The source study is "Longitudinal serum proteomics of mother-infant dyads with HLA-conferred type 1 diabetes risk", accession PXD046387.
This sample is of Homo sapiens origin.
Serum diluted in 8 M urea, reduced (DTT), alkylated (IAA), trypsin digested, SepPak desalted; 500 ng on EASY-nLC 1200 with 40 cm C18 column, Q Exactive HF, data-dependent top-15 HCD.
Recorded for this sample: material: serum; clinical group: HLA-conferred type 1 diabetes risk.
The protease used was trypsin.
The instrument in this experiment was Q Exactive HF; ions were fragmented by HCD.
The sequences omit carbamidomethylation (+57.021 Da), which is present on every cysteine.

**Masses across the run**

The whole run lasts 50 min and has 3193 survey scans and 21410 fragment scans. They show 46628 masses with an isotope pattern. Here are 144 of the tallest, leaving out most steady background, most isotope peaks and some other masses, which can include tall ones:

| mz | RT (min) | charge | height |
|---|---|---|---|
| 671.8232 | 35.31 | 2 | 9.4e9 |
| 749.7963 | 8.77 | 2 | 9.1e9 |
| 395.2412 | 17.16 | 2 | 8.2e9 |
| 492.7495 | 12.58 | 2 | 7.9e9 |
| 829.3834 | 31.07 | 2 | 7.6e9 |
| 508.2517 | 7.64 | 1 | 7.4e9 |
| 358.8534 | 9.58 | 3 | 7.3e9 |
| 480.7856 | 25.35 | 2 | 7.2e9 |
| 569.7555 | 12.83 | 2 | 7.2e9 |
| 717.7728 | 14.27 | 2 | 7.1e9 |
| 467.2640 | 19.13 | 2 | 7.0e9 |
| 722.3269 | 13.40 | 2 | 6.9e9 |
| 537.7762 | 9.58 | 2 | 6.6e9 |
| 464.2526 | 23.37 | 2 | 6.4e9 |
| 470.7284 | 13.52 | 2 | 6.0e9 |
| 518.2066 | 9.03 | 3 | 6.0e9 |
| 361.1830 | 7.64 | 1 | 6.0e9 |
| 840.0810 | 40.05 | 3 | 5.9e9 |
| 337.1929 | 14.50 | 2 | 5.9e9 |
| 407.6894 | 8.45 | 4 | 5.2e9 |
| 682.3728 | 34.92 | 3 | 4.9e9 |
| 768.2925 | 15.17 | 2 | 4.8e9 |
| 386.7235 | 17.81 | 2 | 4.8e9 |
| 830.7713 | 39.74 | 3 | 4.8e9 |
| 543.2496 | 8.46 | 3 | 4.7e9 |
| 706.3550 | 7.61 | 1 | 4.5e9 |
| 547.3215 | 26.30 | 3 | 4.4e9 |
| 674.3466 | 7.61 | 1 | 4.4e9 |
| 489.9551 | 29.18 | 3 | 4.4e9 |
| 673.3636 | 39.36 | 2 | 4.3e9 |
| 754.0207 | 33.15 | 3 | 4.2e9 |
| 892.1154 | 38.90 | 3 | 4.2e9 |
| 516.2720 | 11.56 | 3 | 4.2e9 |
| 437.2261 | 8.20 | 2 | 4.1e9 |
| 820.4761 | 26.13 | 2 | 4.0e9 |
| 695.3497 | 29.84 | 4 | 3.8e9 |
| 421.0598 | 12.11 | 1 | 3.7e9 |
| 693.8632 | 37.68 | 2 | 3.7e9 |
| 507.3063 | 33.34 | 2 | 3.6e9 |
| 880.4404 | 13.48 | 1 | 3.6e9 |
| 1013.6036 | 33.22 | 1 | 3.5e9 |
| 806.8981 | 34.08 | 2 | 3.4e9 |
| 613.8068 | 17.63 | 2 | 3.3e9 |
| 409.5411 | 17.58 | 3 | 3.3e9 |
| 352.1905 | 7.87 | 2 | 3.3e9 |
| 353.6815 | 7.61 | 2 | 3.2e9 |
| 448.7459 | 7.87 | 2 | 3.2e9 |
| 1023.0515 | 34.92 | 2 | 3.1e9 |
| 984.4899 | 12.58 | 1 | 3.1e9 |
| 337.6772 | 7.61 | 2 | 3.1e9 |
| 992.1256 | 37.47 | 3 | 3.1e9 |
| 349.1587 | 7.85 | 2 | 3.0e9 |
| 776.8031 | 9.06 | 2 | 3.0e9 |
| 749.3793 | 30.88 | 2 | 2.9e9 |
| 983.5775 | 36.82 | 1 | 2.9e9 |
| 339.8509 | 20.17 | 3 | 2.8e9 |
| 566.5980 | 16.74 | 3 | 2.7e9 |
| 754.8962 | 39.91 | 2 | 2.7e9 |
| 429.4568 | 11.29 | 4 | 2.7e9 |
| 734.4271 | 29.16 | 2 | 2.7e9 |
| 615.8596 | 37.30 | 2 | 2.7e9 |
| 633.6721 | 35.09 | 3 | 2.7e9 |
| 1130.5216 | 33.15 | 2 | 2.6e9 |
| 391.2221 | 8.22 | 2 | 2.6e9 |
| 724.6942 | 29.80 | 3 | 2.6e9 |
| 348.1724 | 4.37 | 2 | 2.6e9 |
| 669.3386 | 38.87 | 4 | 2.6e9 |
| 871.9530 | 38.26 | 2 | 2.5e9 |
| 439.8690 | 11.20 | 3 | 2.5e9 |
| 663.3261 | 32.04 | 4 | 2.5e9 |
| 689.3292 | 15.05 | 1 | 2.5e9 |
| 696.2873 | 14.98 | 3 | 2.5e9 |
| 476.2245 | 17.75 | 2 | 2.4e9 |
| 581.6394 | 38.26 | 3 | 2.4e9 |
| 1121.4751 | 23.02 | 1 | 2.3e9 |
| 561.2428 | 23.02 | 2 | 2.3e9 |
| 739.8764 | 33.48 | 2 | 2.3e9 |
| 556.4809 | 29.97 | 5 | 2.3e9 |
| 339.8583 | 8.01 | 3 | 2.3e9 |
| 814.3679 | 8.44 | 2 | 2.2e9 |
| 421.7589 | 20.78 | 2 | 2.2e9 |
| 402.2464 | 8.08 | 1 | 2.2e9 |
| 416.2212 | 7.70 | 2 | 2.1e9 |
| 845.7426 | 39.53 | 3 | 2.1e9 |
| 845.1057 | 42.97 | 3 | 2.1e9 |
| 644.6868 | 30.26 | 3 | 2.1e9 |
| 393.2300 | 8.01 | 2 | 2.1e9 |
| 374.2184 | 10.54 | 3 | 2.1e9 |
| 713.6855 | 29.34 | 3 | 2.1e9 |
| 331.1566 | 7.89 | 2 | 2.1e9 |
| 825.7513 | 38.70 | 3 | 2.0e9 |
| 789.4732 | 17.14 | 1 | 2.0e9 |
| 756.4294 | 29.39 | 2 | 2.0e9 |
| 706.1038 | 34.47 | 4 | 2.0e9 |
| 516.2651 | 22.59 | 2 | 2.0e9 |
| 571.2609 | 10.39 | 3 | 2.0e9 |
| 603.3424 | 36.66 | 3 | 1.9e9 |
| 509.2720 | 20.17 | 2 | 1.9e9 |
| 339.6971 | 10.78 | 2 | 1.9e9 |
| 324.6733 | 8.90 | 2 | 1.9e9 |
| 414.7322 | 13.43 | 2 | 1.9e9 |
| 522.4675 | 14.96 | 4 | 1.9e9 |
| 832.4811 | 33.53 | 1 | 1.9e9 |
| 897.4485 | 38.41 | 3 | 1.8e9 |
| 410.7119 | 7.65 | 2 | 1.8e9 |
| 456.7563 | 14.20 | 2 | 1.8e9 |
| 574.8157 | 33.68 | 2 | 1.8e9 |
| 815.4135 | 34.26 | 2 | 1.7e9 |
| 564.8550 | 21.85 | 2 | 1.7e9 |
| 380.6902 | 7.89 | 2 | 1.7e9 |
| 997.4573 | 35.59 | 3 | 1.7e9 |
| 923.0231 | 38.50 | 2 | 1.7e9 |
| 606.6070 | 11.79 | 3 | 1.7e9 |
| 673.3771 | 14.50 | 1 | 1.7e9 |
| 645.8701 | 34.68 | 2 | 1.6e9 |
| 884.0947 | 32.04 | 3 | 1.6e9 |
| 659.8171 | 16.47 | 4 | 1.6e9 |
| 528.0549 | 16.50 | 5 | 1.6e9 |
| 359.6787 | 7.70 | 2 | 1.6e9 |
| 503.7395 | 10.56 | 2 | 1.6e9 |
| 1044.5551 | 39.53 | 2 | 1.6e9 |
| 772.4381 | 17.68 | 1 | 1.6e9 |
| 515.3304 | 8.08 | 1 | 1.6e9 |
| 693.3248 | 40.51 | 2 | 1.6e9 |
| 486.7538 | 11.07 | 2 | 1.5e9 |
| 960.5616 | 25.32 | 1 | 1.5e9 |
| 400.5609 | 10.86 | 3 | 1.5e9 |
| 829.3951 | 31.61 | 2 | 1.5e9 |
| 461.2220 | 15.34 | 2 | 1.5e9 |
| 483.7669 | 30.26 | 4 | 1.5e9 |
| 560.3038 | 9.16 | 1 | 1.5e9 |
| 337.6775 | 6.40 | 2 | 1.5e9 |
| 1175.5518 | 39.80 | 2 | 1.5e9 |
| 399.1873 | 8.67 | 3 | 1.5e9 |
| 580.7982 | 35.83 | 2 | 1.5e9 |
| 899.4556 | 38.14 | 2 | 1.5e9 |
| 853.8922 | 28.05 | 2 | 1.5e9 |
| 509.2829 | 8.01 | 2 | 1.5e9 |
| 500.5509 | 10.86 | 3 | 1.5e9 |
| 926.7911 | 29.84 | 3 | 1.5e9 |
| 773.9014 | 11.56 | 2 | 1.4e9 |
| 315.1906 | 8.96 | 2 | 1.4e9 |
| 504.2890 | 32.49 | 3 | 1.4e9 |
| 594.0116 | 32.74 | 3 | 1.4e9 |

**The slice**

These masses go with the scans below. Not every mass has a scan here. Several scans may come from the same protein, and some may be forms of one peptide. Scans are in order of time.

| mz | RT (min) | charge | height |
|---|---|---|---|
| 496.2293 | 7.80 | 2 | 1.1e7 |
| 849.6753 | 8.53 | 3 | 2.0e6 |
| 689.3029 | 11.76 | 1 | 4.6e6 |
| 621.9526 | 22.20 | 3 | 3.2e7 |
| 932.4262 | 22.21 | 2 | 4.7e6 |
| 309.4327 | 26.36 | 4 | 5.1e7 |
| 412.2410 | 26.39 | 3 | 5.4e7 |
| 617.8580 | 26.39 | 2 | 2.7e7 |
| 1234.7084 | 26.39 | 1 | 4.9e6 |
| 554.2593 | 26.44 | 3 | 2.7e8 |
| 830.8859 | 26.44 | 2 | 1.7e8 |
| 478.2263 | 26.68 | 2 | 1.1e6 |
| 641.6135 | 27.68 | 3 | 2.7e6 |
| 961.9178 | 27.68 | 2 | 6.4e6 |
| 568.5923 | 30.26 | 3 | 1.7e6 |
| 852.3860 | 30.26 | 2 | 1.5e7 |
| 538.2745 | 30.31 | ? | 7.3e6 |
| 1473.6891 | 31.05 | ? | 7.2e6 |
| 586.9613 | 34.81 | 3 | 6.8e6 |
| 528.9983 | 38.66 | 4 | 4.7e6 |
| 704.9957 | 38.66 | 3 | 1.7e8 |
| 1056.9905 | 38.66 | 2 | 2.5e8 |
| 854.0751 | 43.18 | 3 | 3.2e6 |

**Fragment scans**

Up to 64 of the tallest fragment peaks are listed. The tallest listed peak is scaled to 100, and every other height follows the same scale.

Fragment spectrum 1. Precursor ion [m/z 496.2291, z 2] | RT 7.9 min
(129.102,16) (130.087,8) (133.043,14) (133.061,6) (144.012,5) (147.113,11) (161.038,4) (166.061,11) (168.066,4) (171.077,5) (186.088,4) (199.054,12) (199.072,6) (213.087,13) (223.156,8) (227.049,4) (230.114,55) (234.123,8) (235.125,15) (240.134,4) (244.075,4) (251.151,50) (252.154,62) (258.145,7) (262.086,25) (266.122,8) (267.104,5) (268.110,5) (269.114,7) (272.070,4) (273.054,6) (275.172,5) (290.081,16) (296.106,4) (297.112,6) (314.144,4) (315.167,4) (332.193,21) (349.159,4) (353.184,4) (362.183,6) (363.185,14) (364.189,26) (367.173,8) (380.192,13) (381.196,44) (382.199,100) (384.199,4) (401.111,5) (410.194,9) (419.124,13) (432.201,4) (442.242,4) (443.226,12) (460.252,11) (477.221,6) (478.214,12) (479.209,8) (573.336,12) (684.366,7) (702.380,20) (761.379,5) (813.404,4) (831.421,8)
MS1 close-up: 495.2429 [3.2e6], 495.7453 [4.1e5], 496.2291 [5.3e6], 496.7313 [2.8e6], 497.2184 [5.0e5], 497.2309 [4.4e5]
Ions assigned:
| m/z | ion |
|---|---|
| 147.113 | y_1 |
| 275.172 | y_2 |
| 332.193 | y_3 |
| 460.252 | y_4 |
| 573.336 | y_5 |
| 702.380 | y_6 |
| 831.421 | y_7 |
| 290.081 | b_2 |
| 419.124 | b_3 |
| 129.102 | y_1-H2O |
| 130.087 | y_1-NH3 |
| 258.145 | y_2-NH3 |
| 315.167 | y_3-NH3 |
| 442.242 | y_4-H2O |
| 443.226 | y_4-NH3 |
| 684.366 | y_6-H2O |
| 813.404 | y_7-H2O |
| 272.070 | b_2-H2O |
| 401.111 | b_3-H2O |
| 133.043 | a_1 |
| 262.086 | a_2 |
| 314.144 | int. QGQ |
Likeliest peptide: CEELQGQK [99%]
Source protein: Properdin (CFP, P27918)

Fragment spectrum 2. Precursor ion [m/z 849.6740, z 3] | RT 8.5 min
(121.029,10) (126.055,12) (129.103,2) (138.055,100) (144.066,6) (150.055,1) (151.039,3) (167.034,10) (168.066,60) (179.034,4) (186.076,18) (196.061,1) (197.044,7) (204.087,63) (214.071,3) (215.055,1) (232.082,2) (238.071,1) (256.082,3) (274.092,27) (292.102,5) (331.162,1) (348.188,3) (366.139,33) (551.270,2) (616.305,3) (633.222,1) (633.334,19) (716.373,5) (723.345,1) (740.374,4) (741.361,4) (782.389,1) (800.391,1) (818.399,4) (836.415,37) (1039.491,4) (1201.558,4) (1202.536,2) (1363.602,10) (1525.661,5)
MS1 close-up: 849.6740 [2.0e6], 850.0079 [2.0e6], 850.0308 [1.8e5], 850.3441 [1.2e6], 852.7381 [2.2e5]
Ions assigned: none made
Likeliest peptide: none found

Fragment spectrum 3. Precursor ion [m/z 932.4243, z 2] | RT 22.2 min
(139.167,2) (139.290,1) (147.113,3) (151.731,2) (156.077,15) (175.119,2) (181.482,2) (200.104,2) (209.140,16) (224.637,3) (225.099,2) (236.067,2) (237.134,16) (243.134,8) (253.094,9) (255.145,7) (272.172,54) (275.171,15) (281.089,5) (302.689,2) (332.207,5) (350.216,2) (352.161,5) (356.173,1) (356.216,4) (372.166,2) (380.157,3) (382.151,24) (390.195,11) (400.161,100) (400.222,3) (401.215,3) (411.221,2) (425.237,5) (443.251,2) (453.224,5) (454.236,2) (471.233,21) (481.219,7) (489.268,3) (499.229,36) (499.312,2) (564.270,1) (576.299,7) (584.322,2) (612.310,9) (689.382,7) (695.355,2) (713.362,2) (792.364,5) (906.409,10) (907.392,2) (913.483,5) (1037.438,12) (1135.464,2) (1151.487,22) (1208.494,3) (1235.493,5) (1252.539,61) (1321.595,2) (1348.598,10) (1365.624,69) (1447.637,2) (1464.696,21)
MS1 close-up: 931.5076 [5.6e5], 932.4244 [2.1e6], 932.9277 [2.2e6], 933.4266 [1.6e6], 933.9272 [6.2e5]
Ions assigned:
| m/z | ion |
|---|---|
| 175.119 | y_1 |
| 272.172 | y_2 |
| 401.215 | y_3 |
| 792.364 | y_6 |
| 906.409 | y_7 |
| 1037.438 | y_8 |
| 1151.487 | y_9 |
| 1252.539 | y_10 |
| 1365.624 | y_11 |
| 1464.696 | y_12 |
| 400.161 | b_3 |
| 499.229 | b_4 |
| 612.310 | b_5 |
| 713.362 | b_6 |
| 255.145 | y_2-NH3 |
| 1348.598 | y_11-NH3 |
| 382.151 | b_3-H2O |
| 481.219 | b_4-H2O |
| 695.355 | b_6-H2O |
| 372.166 | a_3 |
| 471.233 | a_4 |
| 584.322 | a_5 |
| 209.140 | int. HV-CO |
| 225.099 | int. DH-CO |
| 237.134 | int. HV |
| 253.094 | int. DH |
| 350.216 | int. HVI |
| 352.161 | int. DHV |
Likeliest peptide: FDHVITNMNNNYEPR [99%]
Source protein: Complement C1q subcomponent subunit B (C1QB, P02746)

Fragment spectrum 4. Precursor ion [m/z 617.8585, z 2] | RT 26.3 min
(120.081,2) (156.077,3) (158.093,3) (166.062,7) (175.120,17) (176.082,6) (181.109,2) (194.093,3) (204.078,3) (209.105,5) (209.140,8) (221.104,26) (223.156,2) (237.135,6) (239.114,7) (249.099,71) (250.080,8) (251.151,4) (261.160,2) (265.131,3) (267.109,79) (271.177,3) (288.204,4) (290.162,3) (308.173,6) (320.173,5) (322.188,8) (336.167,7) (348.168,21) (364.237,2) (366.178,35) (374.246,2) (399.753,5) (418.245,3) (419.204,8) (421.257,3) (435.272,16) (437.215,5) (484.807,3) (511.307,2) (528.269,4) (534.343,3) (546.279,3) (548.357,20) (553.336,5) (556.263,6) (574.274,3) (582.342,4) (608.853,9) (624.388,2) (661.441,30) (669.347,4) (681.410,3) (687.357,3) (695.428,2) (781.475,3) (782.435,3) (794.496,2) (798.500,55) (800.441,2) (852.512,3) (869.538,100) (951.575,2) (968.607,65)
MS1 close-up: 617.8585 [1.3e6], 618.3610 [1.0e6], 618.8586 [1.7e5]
Ions assigned:
| m/z | ion |
|---|---|
| 175.120 | y_1 |
| 288.204 | y_2 |
| 435.272 | y_3 |
| 548.357 | y_4 |
| 661.441 | y_5 |
| 798.500 | y_6 |
| 399.753 | y_6²⁺ |
| 869.538 | y_7 |
| 968.607 | y_8 |
| 484.807 | y_8²⁺ |
| 553.336 | y_9²⁺ |
| 267.109 | b_2 |
| 366.178 | b_3 |
| 437.215 | b_4 |
| 574.274 | b_5 |
| 687.357 | b_6 |
| 800.441 | b_7 |
| 158.093 | y_1-NH3 |
| 271.177 | y_2-NH3 |
| 418.245 | y_3-NH3 |
| 781.475 | y_6-NH3 |
| 852.512 | y_7-NH3 |
| 951.575 | y_8-NH3 |
| 249.099 | b_2-H2O |
| 348.168 | b_3-H2O |
| 419.204 | b_4-H2O |
| 556.263 | b_5-H2O |
| 669.347 | b_6-H2O |
| 782.435 | b_7-H2O |
| 239.114 | a_2 |
| 546.279 | a_5 |
| 608.853 | precursor-H2O²⁺ |
| 181.109 | int. AH-CO |
| 209.105 | int. AH |
| 209.140 | int. HV-CO |
| 223.156 | int. HL-CO |
| 237.135 | int. HV |
| 251.151 | int. HL |
| 261.160 | int. LF |
| 308.173 | int. HVA |
| 322.188 | int. AHL |
| 364.237 | int. HLL |
| 374.246 | int. LLF |
| 421.257 | int. VAHL |
| 511.307 | int. HLLF |
| 120.081 | imm F |
Likeliest peptide: EHVAHLLFLR [99%]
Source protein: Alpha-1-acid glycoprotein 2 (ORM2, P19652)

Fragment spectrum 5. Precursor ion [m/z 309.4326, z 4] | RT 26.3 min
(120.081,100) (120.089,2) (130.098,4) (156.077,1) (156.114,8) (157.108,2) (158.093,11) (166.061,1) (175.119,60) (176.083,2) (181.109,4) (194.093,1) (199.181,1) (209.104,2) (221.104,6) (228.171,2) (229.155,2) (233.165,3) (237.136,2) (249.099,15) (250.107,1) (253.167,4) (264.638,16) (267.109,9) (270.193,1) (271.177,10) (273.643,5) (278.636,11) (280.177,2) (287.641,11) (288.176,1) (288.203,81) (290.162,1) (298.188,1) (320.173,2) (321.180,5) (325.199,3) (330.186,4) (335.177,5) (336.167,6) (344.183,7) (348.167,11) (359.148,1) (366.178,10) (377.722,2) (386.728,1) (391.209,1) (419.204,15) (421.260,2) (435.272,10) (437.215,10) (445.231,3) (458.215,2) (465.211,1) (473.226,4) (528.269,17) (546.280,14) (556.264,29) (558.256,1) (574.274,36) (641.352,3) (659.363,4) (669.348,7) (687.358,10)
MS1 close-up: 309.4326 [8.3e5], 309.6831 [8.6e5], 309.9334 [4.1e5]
The same neutral mass as scan 4, in a different charge state and at about the same time. Shared peaks include scan 4's b_2, b_3, b_4, b_5, b_6, y_1, y_2 and y_3.
Ions assigned:
| m/z | ion |
|---|---|
| 175.119 | y_1 |
| 288.203 | y_2 |
| 435.272 | y_3 |
| 267.109 | b_2 |
| 366.178 | b_3 |
| 437.215 | b_4 |
| 574.274 | b_5 |
| 287.641 | b_5²⁺ |
| 687.358 | b_6 |
| 344.183 | b_6²⁺ |
| 157.108 | y_1-H2O |
| 158.093 | y_1-NH3 |
| 270.193 | y_2-H2O |
| 271.177 | y_2-NH3 |
| 249.099 | b_2-H2O |
| 348.167 | b_3-H2O |
| 419.204 | b_4-H2O |
| 556.264 | b_5-H2O |
| 278.636 | b_5-H2O²⁺ |
| 669.348 | b_6-H2O |
| 335.177 | b_6-H2O²⁺ |
| 546.280 | a_5 |
| 659.363 | a_6 |
| 181.109 | int. AH-CO |
| 209.104 | int. AH |
| 237.136 | int. HV |
| 445.231 | int. HVAH |
| 120.081 | imm F |
Likeliest peptide: EHVAHLLFLR [99%]
Source protein: Alpha-1-acid glycoprotein 2 (ORM2, P19652)

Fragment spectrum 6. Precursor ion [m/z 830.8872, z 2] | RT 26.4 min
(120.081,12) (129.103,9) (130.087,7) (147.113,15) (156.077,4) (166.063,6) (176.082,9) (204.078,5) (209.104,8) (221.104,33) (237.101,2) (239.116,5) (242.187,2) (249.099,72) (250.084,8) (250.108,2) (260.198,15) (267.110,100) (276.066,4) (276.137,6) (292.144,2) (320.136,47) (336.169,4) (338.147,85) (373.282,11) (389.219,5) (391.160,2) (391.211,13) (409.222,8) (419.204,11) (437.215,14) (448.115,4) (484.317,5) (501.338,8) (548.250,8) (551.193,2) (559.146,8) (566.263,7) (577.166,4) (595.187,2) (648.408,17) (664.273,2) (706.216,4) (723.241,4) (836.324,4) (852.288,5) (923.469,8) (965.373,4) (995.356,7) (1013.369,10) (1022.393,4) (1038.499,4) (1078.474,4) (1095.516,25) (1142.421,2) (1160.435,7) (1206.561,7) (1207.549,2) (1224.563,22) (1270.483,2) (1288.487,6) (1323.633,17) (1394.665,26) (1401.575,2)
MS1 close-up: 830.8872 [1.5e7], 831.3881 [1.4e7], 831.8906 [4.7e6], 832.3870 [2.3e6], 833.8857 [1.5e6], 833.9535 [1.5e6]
Ions assigned:
| m/z | ion |
|---|---|
| 147.113 | y_1 |
| 260.198 | y_2 |
| 373.282 | y_3 |
| 501.338 | y_4 |
| 648.408 | y_5 |
| 923.469 | y_7 |
| 1038.499 | y_8 |
| 1095.516 | y_9 |
| 1224.563 | y_10 |
| 1323.633 | y_11 |
| 1394.665 | y_12 |
| 267.110 | b_2 |
| 338.147 | b_3 |
| 437.215 | b_4 |
| 566.263 | b_5 |
| 1013.369 | b_9 |
| 1160.435 | b_10 |
| 1288.487 | b_11 |
| 1401.575 | b_12 |
| 129.103 | y_1-H2O |
| 130.087 | y_1-NH3 |
| 242.187 | y_2-H2O |
| 484.317 | y_4-NH3 |
| 1206.561 | y_10-H2O |
| 1207.549 | y_10-NH3 |
| 249.099 | b_2-H2O |
| 320.136 | b_3-H2O |
| 419.204 | b_4-H2O |
| 995.356 | b_9-H2O |
| 1142.421 | b_10-H2O |
| 1270.483 | b_11-H2O |
| 239.116 | a_2 |
| 409.222 | a_4 |
| 209.104 | int. HA |
| 276.066 | int. DC |
| 276.137 | int. FQ |
| 389.219 | int. FQL |
| 391.160 | int. DFQ |
| 448.115 | int. GDCD |
| 551.193 | int. CDFQ |
| 120.081 | imm F |
Likeliest peptide: EHAVEGDCDFQLLK [99%]
Source protein: Alpha-2-HS-glycoprotein (AHSG, P02765)

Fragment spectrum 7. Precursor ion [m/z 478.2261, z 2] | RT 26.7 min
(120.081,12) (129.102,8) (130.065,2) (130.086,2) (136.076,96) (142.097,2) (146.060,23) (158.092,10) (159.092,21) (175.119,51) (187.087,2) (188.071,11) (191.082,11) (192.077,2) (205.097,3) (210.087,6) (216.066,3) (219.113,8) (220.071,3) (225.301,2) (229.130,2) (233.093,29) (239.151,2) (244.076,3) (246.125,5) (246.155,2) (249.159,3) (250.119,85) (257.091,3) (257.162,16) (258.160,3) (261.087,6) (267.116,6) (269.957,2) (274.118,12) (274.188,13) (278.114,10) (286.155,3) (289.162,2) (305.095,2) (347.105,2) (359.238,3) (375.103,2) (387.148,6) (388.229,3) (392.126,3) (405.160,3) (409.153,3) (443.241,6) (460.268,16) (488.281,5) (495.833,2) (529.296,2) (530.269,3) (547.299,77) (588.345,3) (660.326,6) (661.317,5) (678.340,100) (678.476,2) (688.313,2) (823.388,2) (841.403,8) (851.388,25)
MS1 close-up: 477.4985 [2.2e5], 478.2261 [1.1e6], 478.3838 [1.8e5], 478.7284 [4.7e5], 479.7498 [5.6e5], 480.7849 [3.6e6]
Ions assigned:
| m/z | ion |
|---|---|
| 175.119 | y_1 |
| 274.188 | y_2 |
| 460.268 | y_3 |
| 547.299 | y_4 |
| 678.340 | y_5 |
| 841.403 | y_6 |
| 278.114 | b_2 |
| 409.153 | b_3 |
| 158.092 | y_1-NH3 |
| 257.162 | y_2-NH3 |
| 443.241 | y_3-NH3 |
| 530.269 | y_4-NH3 |
| 660.326 | y_5-H2O |
| 661.317 | y_5-NH3 |
| 823.388 | y_6-H2O |
| 261.087 | b_2-NH3 |
| 392.126 | b_3-NH3 |
| 250.119 | a_2 |
| 246.125 | int. SW-CO |
| 258.160 | int. WV-CO |
| 274.118 | int. SW |
| 286.155 | int. WV |
| 387.148 | int. MSW-H2O |
| 405.160 | int. MSW |
| 136.076 | imm Y |
| 159.092 | imm W |
Likeliest peptide: NYMSWVR [99%]
Source protein: Immunoglobulin heavy variable 3-53 (IGHV3-53, P01767) (or a close relative)

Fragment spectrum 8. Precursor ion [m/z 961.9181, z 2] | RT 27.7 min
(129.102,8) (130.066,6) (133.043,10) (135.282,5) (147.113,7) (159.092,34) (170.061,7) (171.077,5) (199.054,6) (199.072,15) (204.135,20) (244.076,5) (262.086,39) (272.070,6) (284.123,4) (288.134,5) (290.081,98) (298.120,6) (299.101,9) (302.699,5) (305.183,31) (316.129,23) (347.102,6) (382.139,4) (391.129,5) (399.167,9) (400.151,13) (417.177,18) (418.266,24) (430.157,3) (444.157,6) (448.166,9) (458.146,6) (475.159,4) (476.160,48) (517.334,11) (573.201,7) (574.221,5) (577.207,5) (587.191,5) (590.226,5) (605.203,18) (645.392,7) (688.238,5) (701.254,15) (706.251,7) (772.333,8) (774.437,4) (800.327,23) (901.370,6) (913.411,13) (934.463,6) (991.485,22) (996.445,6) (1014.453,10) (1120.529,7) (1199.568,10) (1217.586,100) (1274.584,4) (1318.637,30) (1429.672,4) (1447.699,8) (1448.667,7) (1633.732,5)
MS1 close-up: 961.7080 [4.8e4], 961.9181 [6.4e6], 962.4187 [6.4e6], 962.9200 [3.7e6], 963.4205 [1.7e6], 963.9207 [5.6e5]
Ions assigned:
| m/z | ion |
|---|---|
| 147.113 | y_1 |
| 204.135 | y_2 |
| 305.183 | y_3 |
| 418.266 | y_4 |
| 517.334 | y_5 |
| 645.392 | y_6 |
| 774.437 | y_7 |
| 934.463 | y_8 |
| 991.485 | y_9 |
| 1120.529 | y_10 |
| 1217.586 | y_11 |
| 1318.637 | y_12 |
| 290.081 | b_2 |
| 476.160 | b_3 |
| 605.203 | b_4 |
| 706.251 | b_5 |
| 129.102 | y_1-H2O |
| 1199.568 | y_11-H2O |
| 1429.672 | y_13-H2O |
| 272.070 | b_2-H2O |
| 458.146 | b_3-H2O |
| 587.191 | b_4-H2O |
| 688.238 | b_5-H2O |
| 133.043 | a_1 |
| 262.086 | a_2 |
| 448.166 | a_3 |
| 577.207 | a_4 |
| 284.123 | int. PEG |
| 288.134 | int. EW-CO |
| 298.120 | int. EW-H2O |
| 316.129 | int. EW |
| 347.102 | int. EGC |
| 399.167 | int. WET-H2O |
| 417.177 | int. WET |
| 444.157 | int. PEGC |
| 475.159 | int. GCEQ |
| 573.201 | int. PEGCE |
| 701.254 | int. PEGCEQ |
| 159.092 | imm W |
Likeliest peptide: CEWETPEGCEQVLTGK [99%]
Source protein: C4b-binding protein alpha chain (C4BPA, P04003)

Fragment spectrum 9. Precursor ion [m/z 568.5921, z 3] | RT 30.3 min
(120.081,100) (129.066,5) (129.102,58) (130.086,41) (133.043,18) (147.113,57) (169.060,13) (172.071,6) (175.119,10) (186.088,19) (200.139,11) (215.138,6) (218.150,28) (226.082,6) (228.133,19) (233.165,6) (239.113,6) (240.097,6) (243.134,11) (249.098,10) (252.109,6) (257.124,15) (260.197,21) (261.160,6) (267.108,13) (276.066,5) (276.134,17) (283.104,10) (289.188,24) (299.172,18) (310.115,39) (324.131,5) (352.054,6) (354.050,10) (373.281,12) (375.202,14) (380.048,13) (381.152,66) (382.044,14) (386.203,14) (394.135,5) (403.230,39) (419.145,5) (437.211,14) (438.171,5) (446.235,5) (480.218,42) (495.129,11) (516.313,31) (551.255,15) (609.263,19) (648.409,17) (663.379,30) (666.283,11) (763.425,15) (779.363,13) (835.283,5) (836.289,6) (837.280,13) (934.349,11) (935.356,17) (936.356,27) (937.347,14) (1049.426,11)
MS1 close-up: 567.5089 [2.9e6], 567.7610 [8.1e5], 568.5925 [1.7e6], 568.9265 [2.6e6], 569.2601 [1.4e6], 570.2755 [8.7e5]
Compared with scan 6, the neutral mass is about 42.99 Da heavier. Recurring here: that scan's y_1, y_2, y_3 and y_5. Moved by the same mass: scan 6's b_3 to 381.152, b_4 to 480.218, b_5 to 609.263.
Ions assigned:
| m/z | ion |
|---|---|
| 147.113 | y_1 |
| 260.197 | y_2 |
| 373.281 | y_3 |
| 648.409 | y_5 |
| 310.115 | b_2 |
| 381.152 | b_3 |
| 480.218 | b_4 |
| 609.263 | b_5 |
| 666.283 | b_6 |
| 129.102 | y_1-H2O |
| 130.086 | y_1-NH3 |
| 437.211 | int. HAVE |
| 120.081 | imm F |
| 133.043 | imm C(cam) |
Likeliest peptide: (carb)-EHAVEGDCDFQLLK [85%]
Source protein: Alpha-2-HS-glycoprotein (AHSG, P02765)

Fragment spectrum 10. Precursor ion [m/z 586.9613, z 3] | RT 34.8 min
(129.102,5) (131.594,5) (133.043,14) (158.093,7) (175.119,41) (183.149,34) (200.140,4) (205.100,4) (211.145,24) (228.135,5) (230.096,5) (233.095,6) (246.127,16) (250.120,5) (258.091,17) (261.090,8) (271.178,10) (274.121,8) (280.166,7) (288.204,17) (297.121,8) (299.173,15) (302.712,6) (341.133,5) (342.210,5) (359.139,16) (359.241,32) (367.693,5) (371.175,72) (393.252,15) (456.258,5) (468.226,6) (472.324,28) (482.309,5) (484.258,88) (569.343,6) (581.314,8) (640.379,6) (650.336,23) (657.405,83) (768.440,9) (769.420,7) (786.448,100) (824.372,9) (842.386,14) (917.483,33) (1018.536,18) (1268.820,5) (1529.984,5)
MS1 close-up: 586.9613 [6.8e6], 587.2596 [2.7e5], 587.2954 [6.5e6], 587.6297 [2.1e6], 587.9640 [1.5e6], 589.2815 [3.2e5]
Ions assigned:
| m/z | ion |
|---|---|
| 175.119 | y_1 |
| 288.204 | y_2 |
| 359.241 | y_3 |
| 472.324 | y_4 |
| 657.405 | y_6 |
| 786.448 | y_7 |
| 917.483 | y_8 |
| 1018.536 | y_9 |
| 211.145 | b_2 |
| 371.175 | b_3 |
| 484.258 | b_4 |
| 581.314 | b_5 |
| 842.386 | b_7 |
| 158.093 | y_1-NH3 |
| 271.178 | y_2-NH3 |
| 342.210 | y_3-NH3 |
| 569.343 | y_5-NH3 |
| 640.379 | y_6-NH3 |
| 768.440 | y_7-H2O |
| 769.420 | y_7-NH3 |
| 183.149 | a_2 |
| 200.140 | int. NL-CO |
| 205.100 | int. TM-CO |
| 228.135 | int. NL |
| 230.096 | int. PC-CO |
| 233.095 | int. TM |
| 246.127 | int. IC-CO |
| 258.091 | int. PC |
| 261.090 | int. ME |
| 274.121 | int. IC |
| 299.173 | int. ANL |
| 359.139 | int. PCT |
| 133.043 | imm C(cam) |
Likeliest peptide: PICLPCTMEANLALR [99%]
Source protein: Complement C2 (C2, P06681)

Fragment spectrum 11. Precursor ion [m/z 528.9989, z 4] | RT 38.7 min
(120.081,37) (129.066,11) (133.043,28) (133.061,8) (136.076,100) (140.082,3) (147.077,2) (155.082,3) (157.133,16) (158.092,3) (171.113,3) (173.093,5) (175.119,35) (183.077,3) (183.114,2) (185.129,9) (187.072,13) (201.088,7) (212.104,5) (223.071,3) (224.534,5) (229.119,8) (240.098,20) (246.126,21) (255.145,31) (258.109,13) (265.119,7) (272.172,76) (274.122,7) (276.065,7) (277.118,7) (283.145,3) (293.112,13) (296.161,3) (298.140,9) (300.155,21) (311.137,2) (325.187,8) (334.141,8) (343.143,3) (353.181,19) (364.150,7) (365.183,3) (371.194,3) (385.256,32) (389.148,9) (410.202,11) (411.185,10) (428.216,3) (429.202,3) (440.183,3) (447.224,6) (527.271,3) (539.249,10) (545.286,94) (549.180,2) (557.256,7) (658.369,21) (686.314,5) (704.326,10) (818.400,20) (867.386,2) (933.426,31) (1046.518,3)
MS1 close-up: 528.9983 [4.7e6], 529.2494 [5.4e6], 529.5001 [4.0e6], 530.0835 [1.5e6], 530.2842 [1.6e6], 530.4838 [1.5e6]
Ions assigned:
| m/z | ion |
|---|---|
| 175.119 | y_1 |
| 272.172 | y_2 |
| 385.256 | y_3 |
| 545.286 | y_4 |
| 658.369 | y_5 |
| 818.400 | y_6 |
| 933.426 | y_7 |
| 1046.518 | y_8 |
| 258.109 | b_2 |
| 371.194 | b_3 |
| 428.216 | b_4 |
| 557.256 | b_5 |
| 704.326 | b_6 |
| 867.386 | b_7 |
| 158.092 | y_1-NH3 |
| 255.145 | y_2-NH3 |
| 240.098 | b_2-H2O |
| 353.181 | b_3-H2O |
| 410.202 | b_4-H2O |
| 411.185 | b_4-NH3 |
| 539.249 | b_5-H2O |
| 686.314 | b_6-H2O |
| 157.133 | int. AL-CO |
| 171.113 | int. LG |
| 173.093 | int. EA-CO |
| 183.077 | int. EA-H2O |
| 185.129 | int. AL |
| 187.072 | int. GE |
| 201.088 | int. EA |
| 229.119 | int. LD |
| 246.126 | int. CL-CO |
| 265.119 | int. YE-CO |
| 274.122 | int. CL |
| 276.065 | int. DC |
| 277.118 | int. EF |
| 283.145 | int. FY-CO |
| 293.112 | int. YE |
| 300.155 | int. LGE |
| 311.137 | int. FY |
| 334.141 | int. GEF |
| 364.150 | int. YEA |
| 389.148 | int. LDC |
| 440.183 | int. EFY |
| 447.224 | int. LGEF |
| 549.180 | int. DCLC |
| 120.081 | imm F |
| 133.043 | imm C(cam) |
| 136.076 | imm Y |
Likeliest peptide: EQLGEFYEALDCLCIPR [99%]
Source protein: Alpha-1-acid glycoprotein 2 (ORM2, P19652)

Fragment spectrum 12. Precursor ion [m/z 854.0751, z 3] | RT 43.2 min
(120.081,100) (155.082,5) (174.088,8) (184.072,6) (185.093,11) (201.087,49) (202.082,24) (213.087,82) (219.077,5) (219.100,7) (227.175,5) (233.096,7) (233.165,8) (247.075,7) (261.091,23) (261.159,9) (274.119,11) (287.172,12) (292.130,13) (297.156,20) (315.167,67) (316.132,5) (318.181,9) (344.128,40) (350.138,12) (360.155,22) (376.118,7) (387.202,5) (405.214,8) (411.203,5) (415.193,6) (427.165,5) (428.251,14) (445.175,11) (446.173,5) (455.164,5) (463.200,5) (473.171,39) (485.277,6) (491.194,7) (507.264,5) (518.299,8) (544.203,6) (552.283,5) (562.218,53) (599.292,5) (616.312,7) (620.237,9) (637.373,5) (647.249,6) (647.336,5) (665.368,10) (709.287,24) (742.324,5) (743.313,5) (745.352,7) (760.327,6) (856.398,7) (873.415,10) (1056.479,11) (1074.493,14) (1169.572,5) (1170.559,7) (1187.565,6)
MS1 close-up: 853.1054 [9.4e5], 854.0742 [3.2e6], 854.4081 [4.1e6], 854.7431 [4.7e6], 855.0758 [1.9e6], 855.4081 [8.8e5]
Ions assigned:
| m/z | ion |
|---|---|
| 219.100 | y_2 |
| 350.138 | y_3 |
| 562.218 | y_5 |
| 709.287 | y_6 |
| 202.082 | b_2 |
| 315.167 | b_3 |
| 428.251 | b_4 |
| 485.277 | b_5 |
| 616.312 | b_6 |
| 745.352 | b_7 |
| 873.415 | b_9 |
| 1074.493 | b_11 |
| 1187.565 | b_12 |
| 201.087 | y_2-H2O |
| 544.203 | y_5-H2O |
| 184.072 | b_2-H2O |
| 297.156 | b_3-H2O |
| 599.292 | b_6-NH3 |
| 1056.479 | b_11-H2O |
| 1169.572 | b_12-H2O |
| 174.088 | a_2 |
| 287.172 | a_3 |
| 185.093 | int. PD-CO |
| 213.087 | int. PD |
| 227.175 | int. LL |
| 233.096 | int. ME-CO |
| 233.165 | int. IF-CO |
| 247.075 | int. DM |
| 261.091 | int. ME |
| 261.159 | int. IF |
| 274.119 | int. FSG-H2O |
| 292.130 | int. FSG |
| 318.181 | int. GFL |
| 344.128 | int. PDM |
| 360.155 | int. FPD |
| 376.118 | int. DME |
| 405.214 | int. IFSG |
| 473.171 | int. PDME |
| 491.194 | int. FPDM |
| 120.081 | imm F |
Likeliest peptide: NSLLGMEGANSIFSGFLLFPDMEA [99%]
Source protein: Complement C1q subcomponent subunit B (C1QB, P02746)

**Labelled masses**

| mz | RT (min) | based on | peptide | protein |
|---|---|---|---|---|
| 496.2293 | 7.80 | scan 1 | CEELQGQK | CFP |
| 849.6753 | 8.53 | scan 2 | unlabelled | - |
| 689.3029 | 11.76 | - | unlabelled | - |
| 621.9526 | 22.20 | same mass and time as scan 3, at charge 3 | FDHVITNMNNNYEPR | C1QB |
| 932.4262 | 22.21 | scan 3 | FDHVITNMNNNYEPR | C1QB |
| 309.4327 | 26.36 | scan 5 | EHVAHLLFLR | ORM2 |
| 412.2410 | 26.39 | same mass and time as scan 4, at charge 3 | EHVAHLLFLR | ORM2 |
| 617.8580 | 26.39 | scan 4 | EHVAHLLFLR | ORM2 |
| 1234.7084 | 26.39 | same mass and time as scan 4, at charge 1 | EHVAHLLFLR | ORM2 |
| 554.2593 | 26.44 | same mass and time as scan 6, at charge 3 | EHAVEGDCDFQLLK | AHSG |
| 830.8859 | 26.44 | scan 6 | EHAVEGDCDFQLLK | AHSG |
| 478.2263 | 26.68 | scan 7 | NYMSWVR | IGHV3-53 (or a close relative) |
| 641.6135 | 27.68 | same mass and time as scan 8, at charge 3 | CEWETPEGCEQVLTGK | C4BPA |
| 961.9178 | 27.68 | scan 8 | CEWETPEGCEQVLTGK | C4BPA |
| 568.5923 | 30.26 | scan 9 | (carb)-EHAVEGDCDFQLLK | AHSG |
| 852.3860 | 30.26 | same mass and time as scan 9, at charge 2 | (carb)-EHAVEGDCDFQLLK | AHSG |
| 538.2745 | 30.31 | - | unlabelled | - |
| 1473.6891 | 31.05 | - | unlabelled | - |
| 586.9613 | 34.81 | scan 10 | PICLPCTMEANLALR | C2 |
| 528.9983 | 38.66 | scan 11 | EQLGEFYEALDCLCIPR | ORM2 |
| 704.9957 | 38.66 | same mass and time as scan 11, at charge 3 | EQLGEFYEALDCLCIPR | ORM2 |
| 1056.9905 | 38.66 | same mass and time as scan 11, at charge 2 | EQLGEFYEALDCLCIPR | ORM2 |
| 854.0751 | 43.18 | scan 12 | NSLLGMEGANSIFSGFLLFPDMEA | C1QB |

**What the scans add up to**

- Scans 3 and 12: 2 peptides of Complement C1q subcomponent subunit B (C1QB, P02746). These scans cover residues 142-156 and 230-253 of its 253 residues.
- Scans 4, 5 and 11: 2 peptides of Alpha-1-acid glycoprotein 2 (ORM2, P19652). These scans cover residues 114-123 and 154-170 of its 201 residues.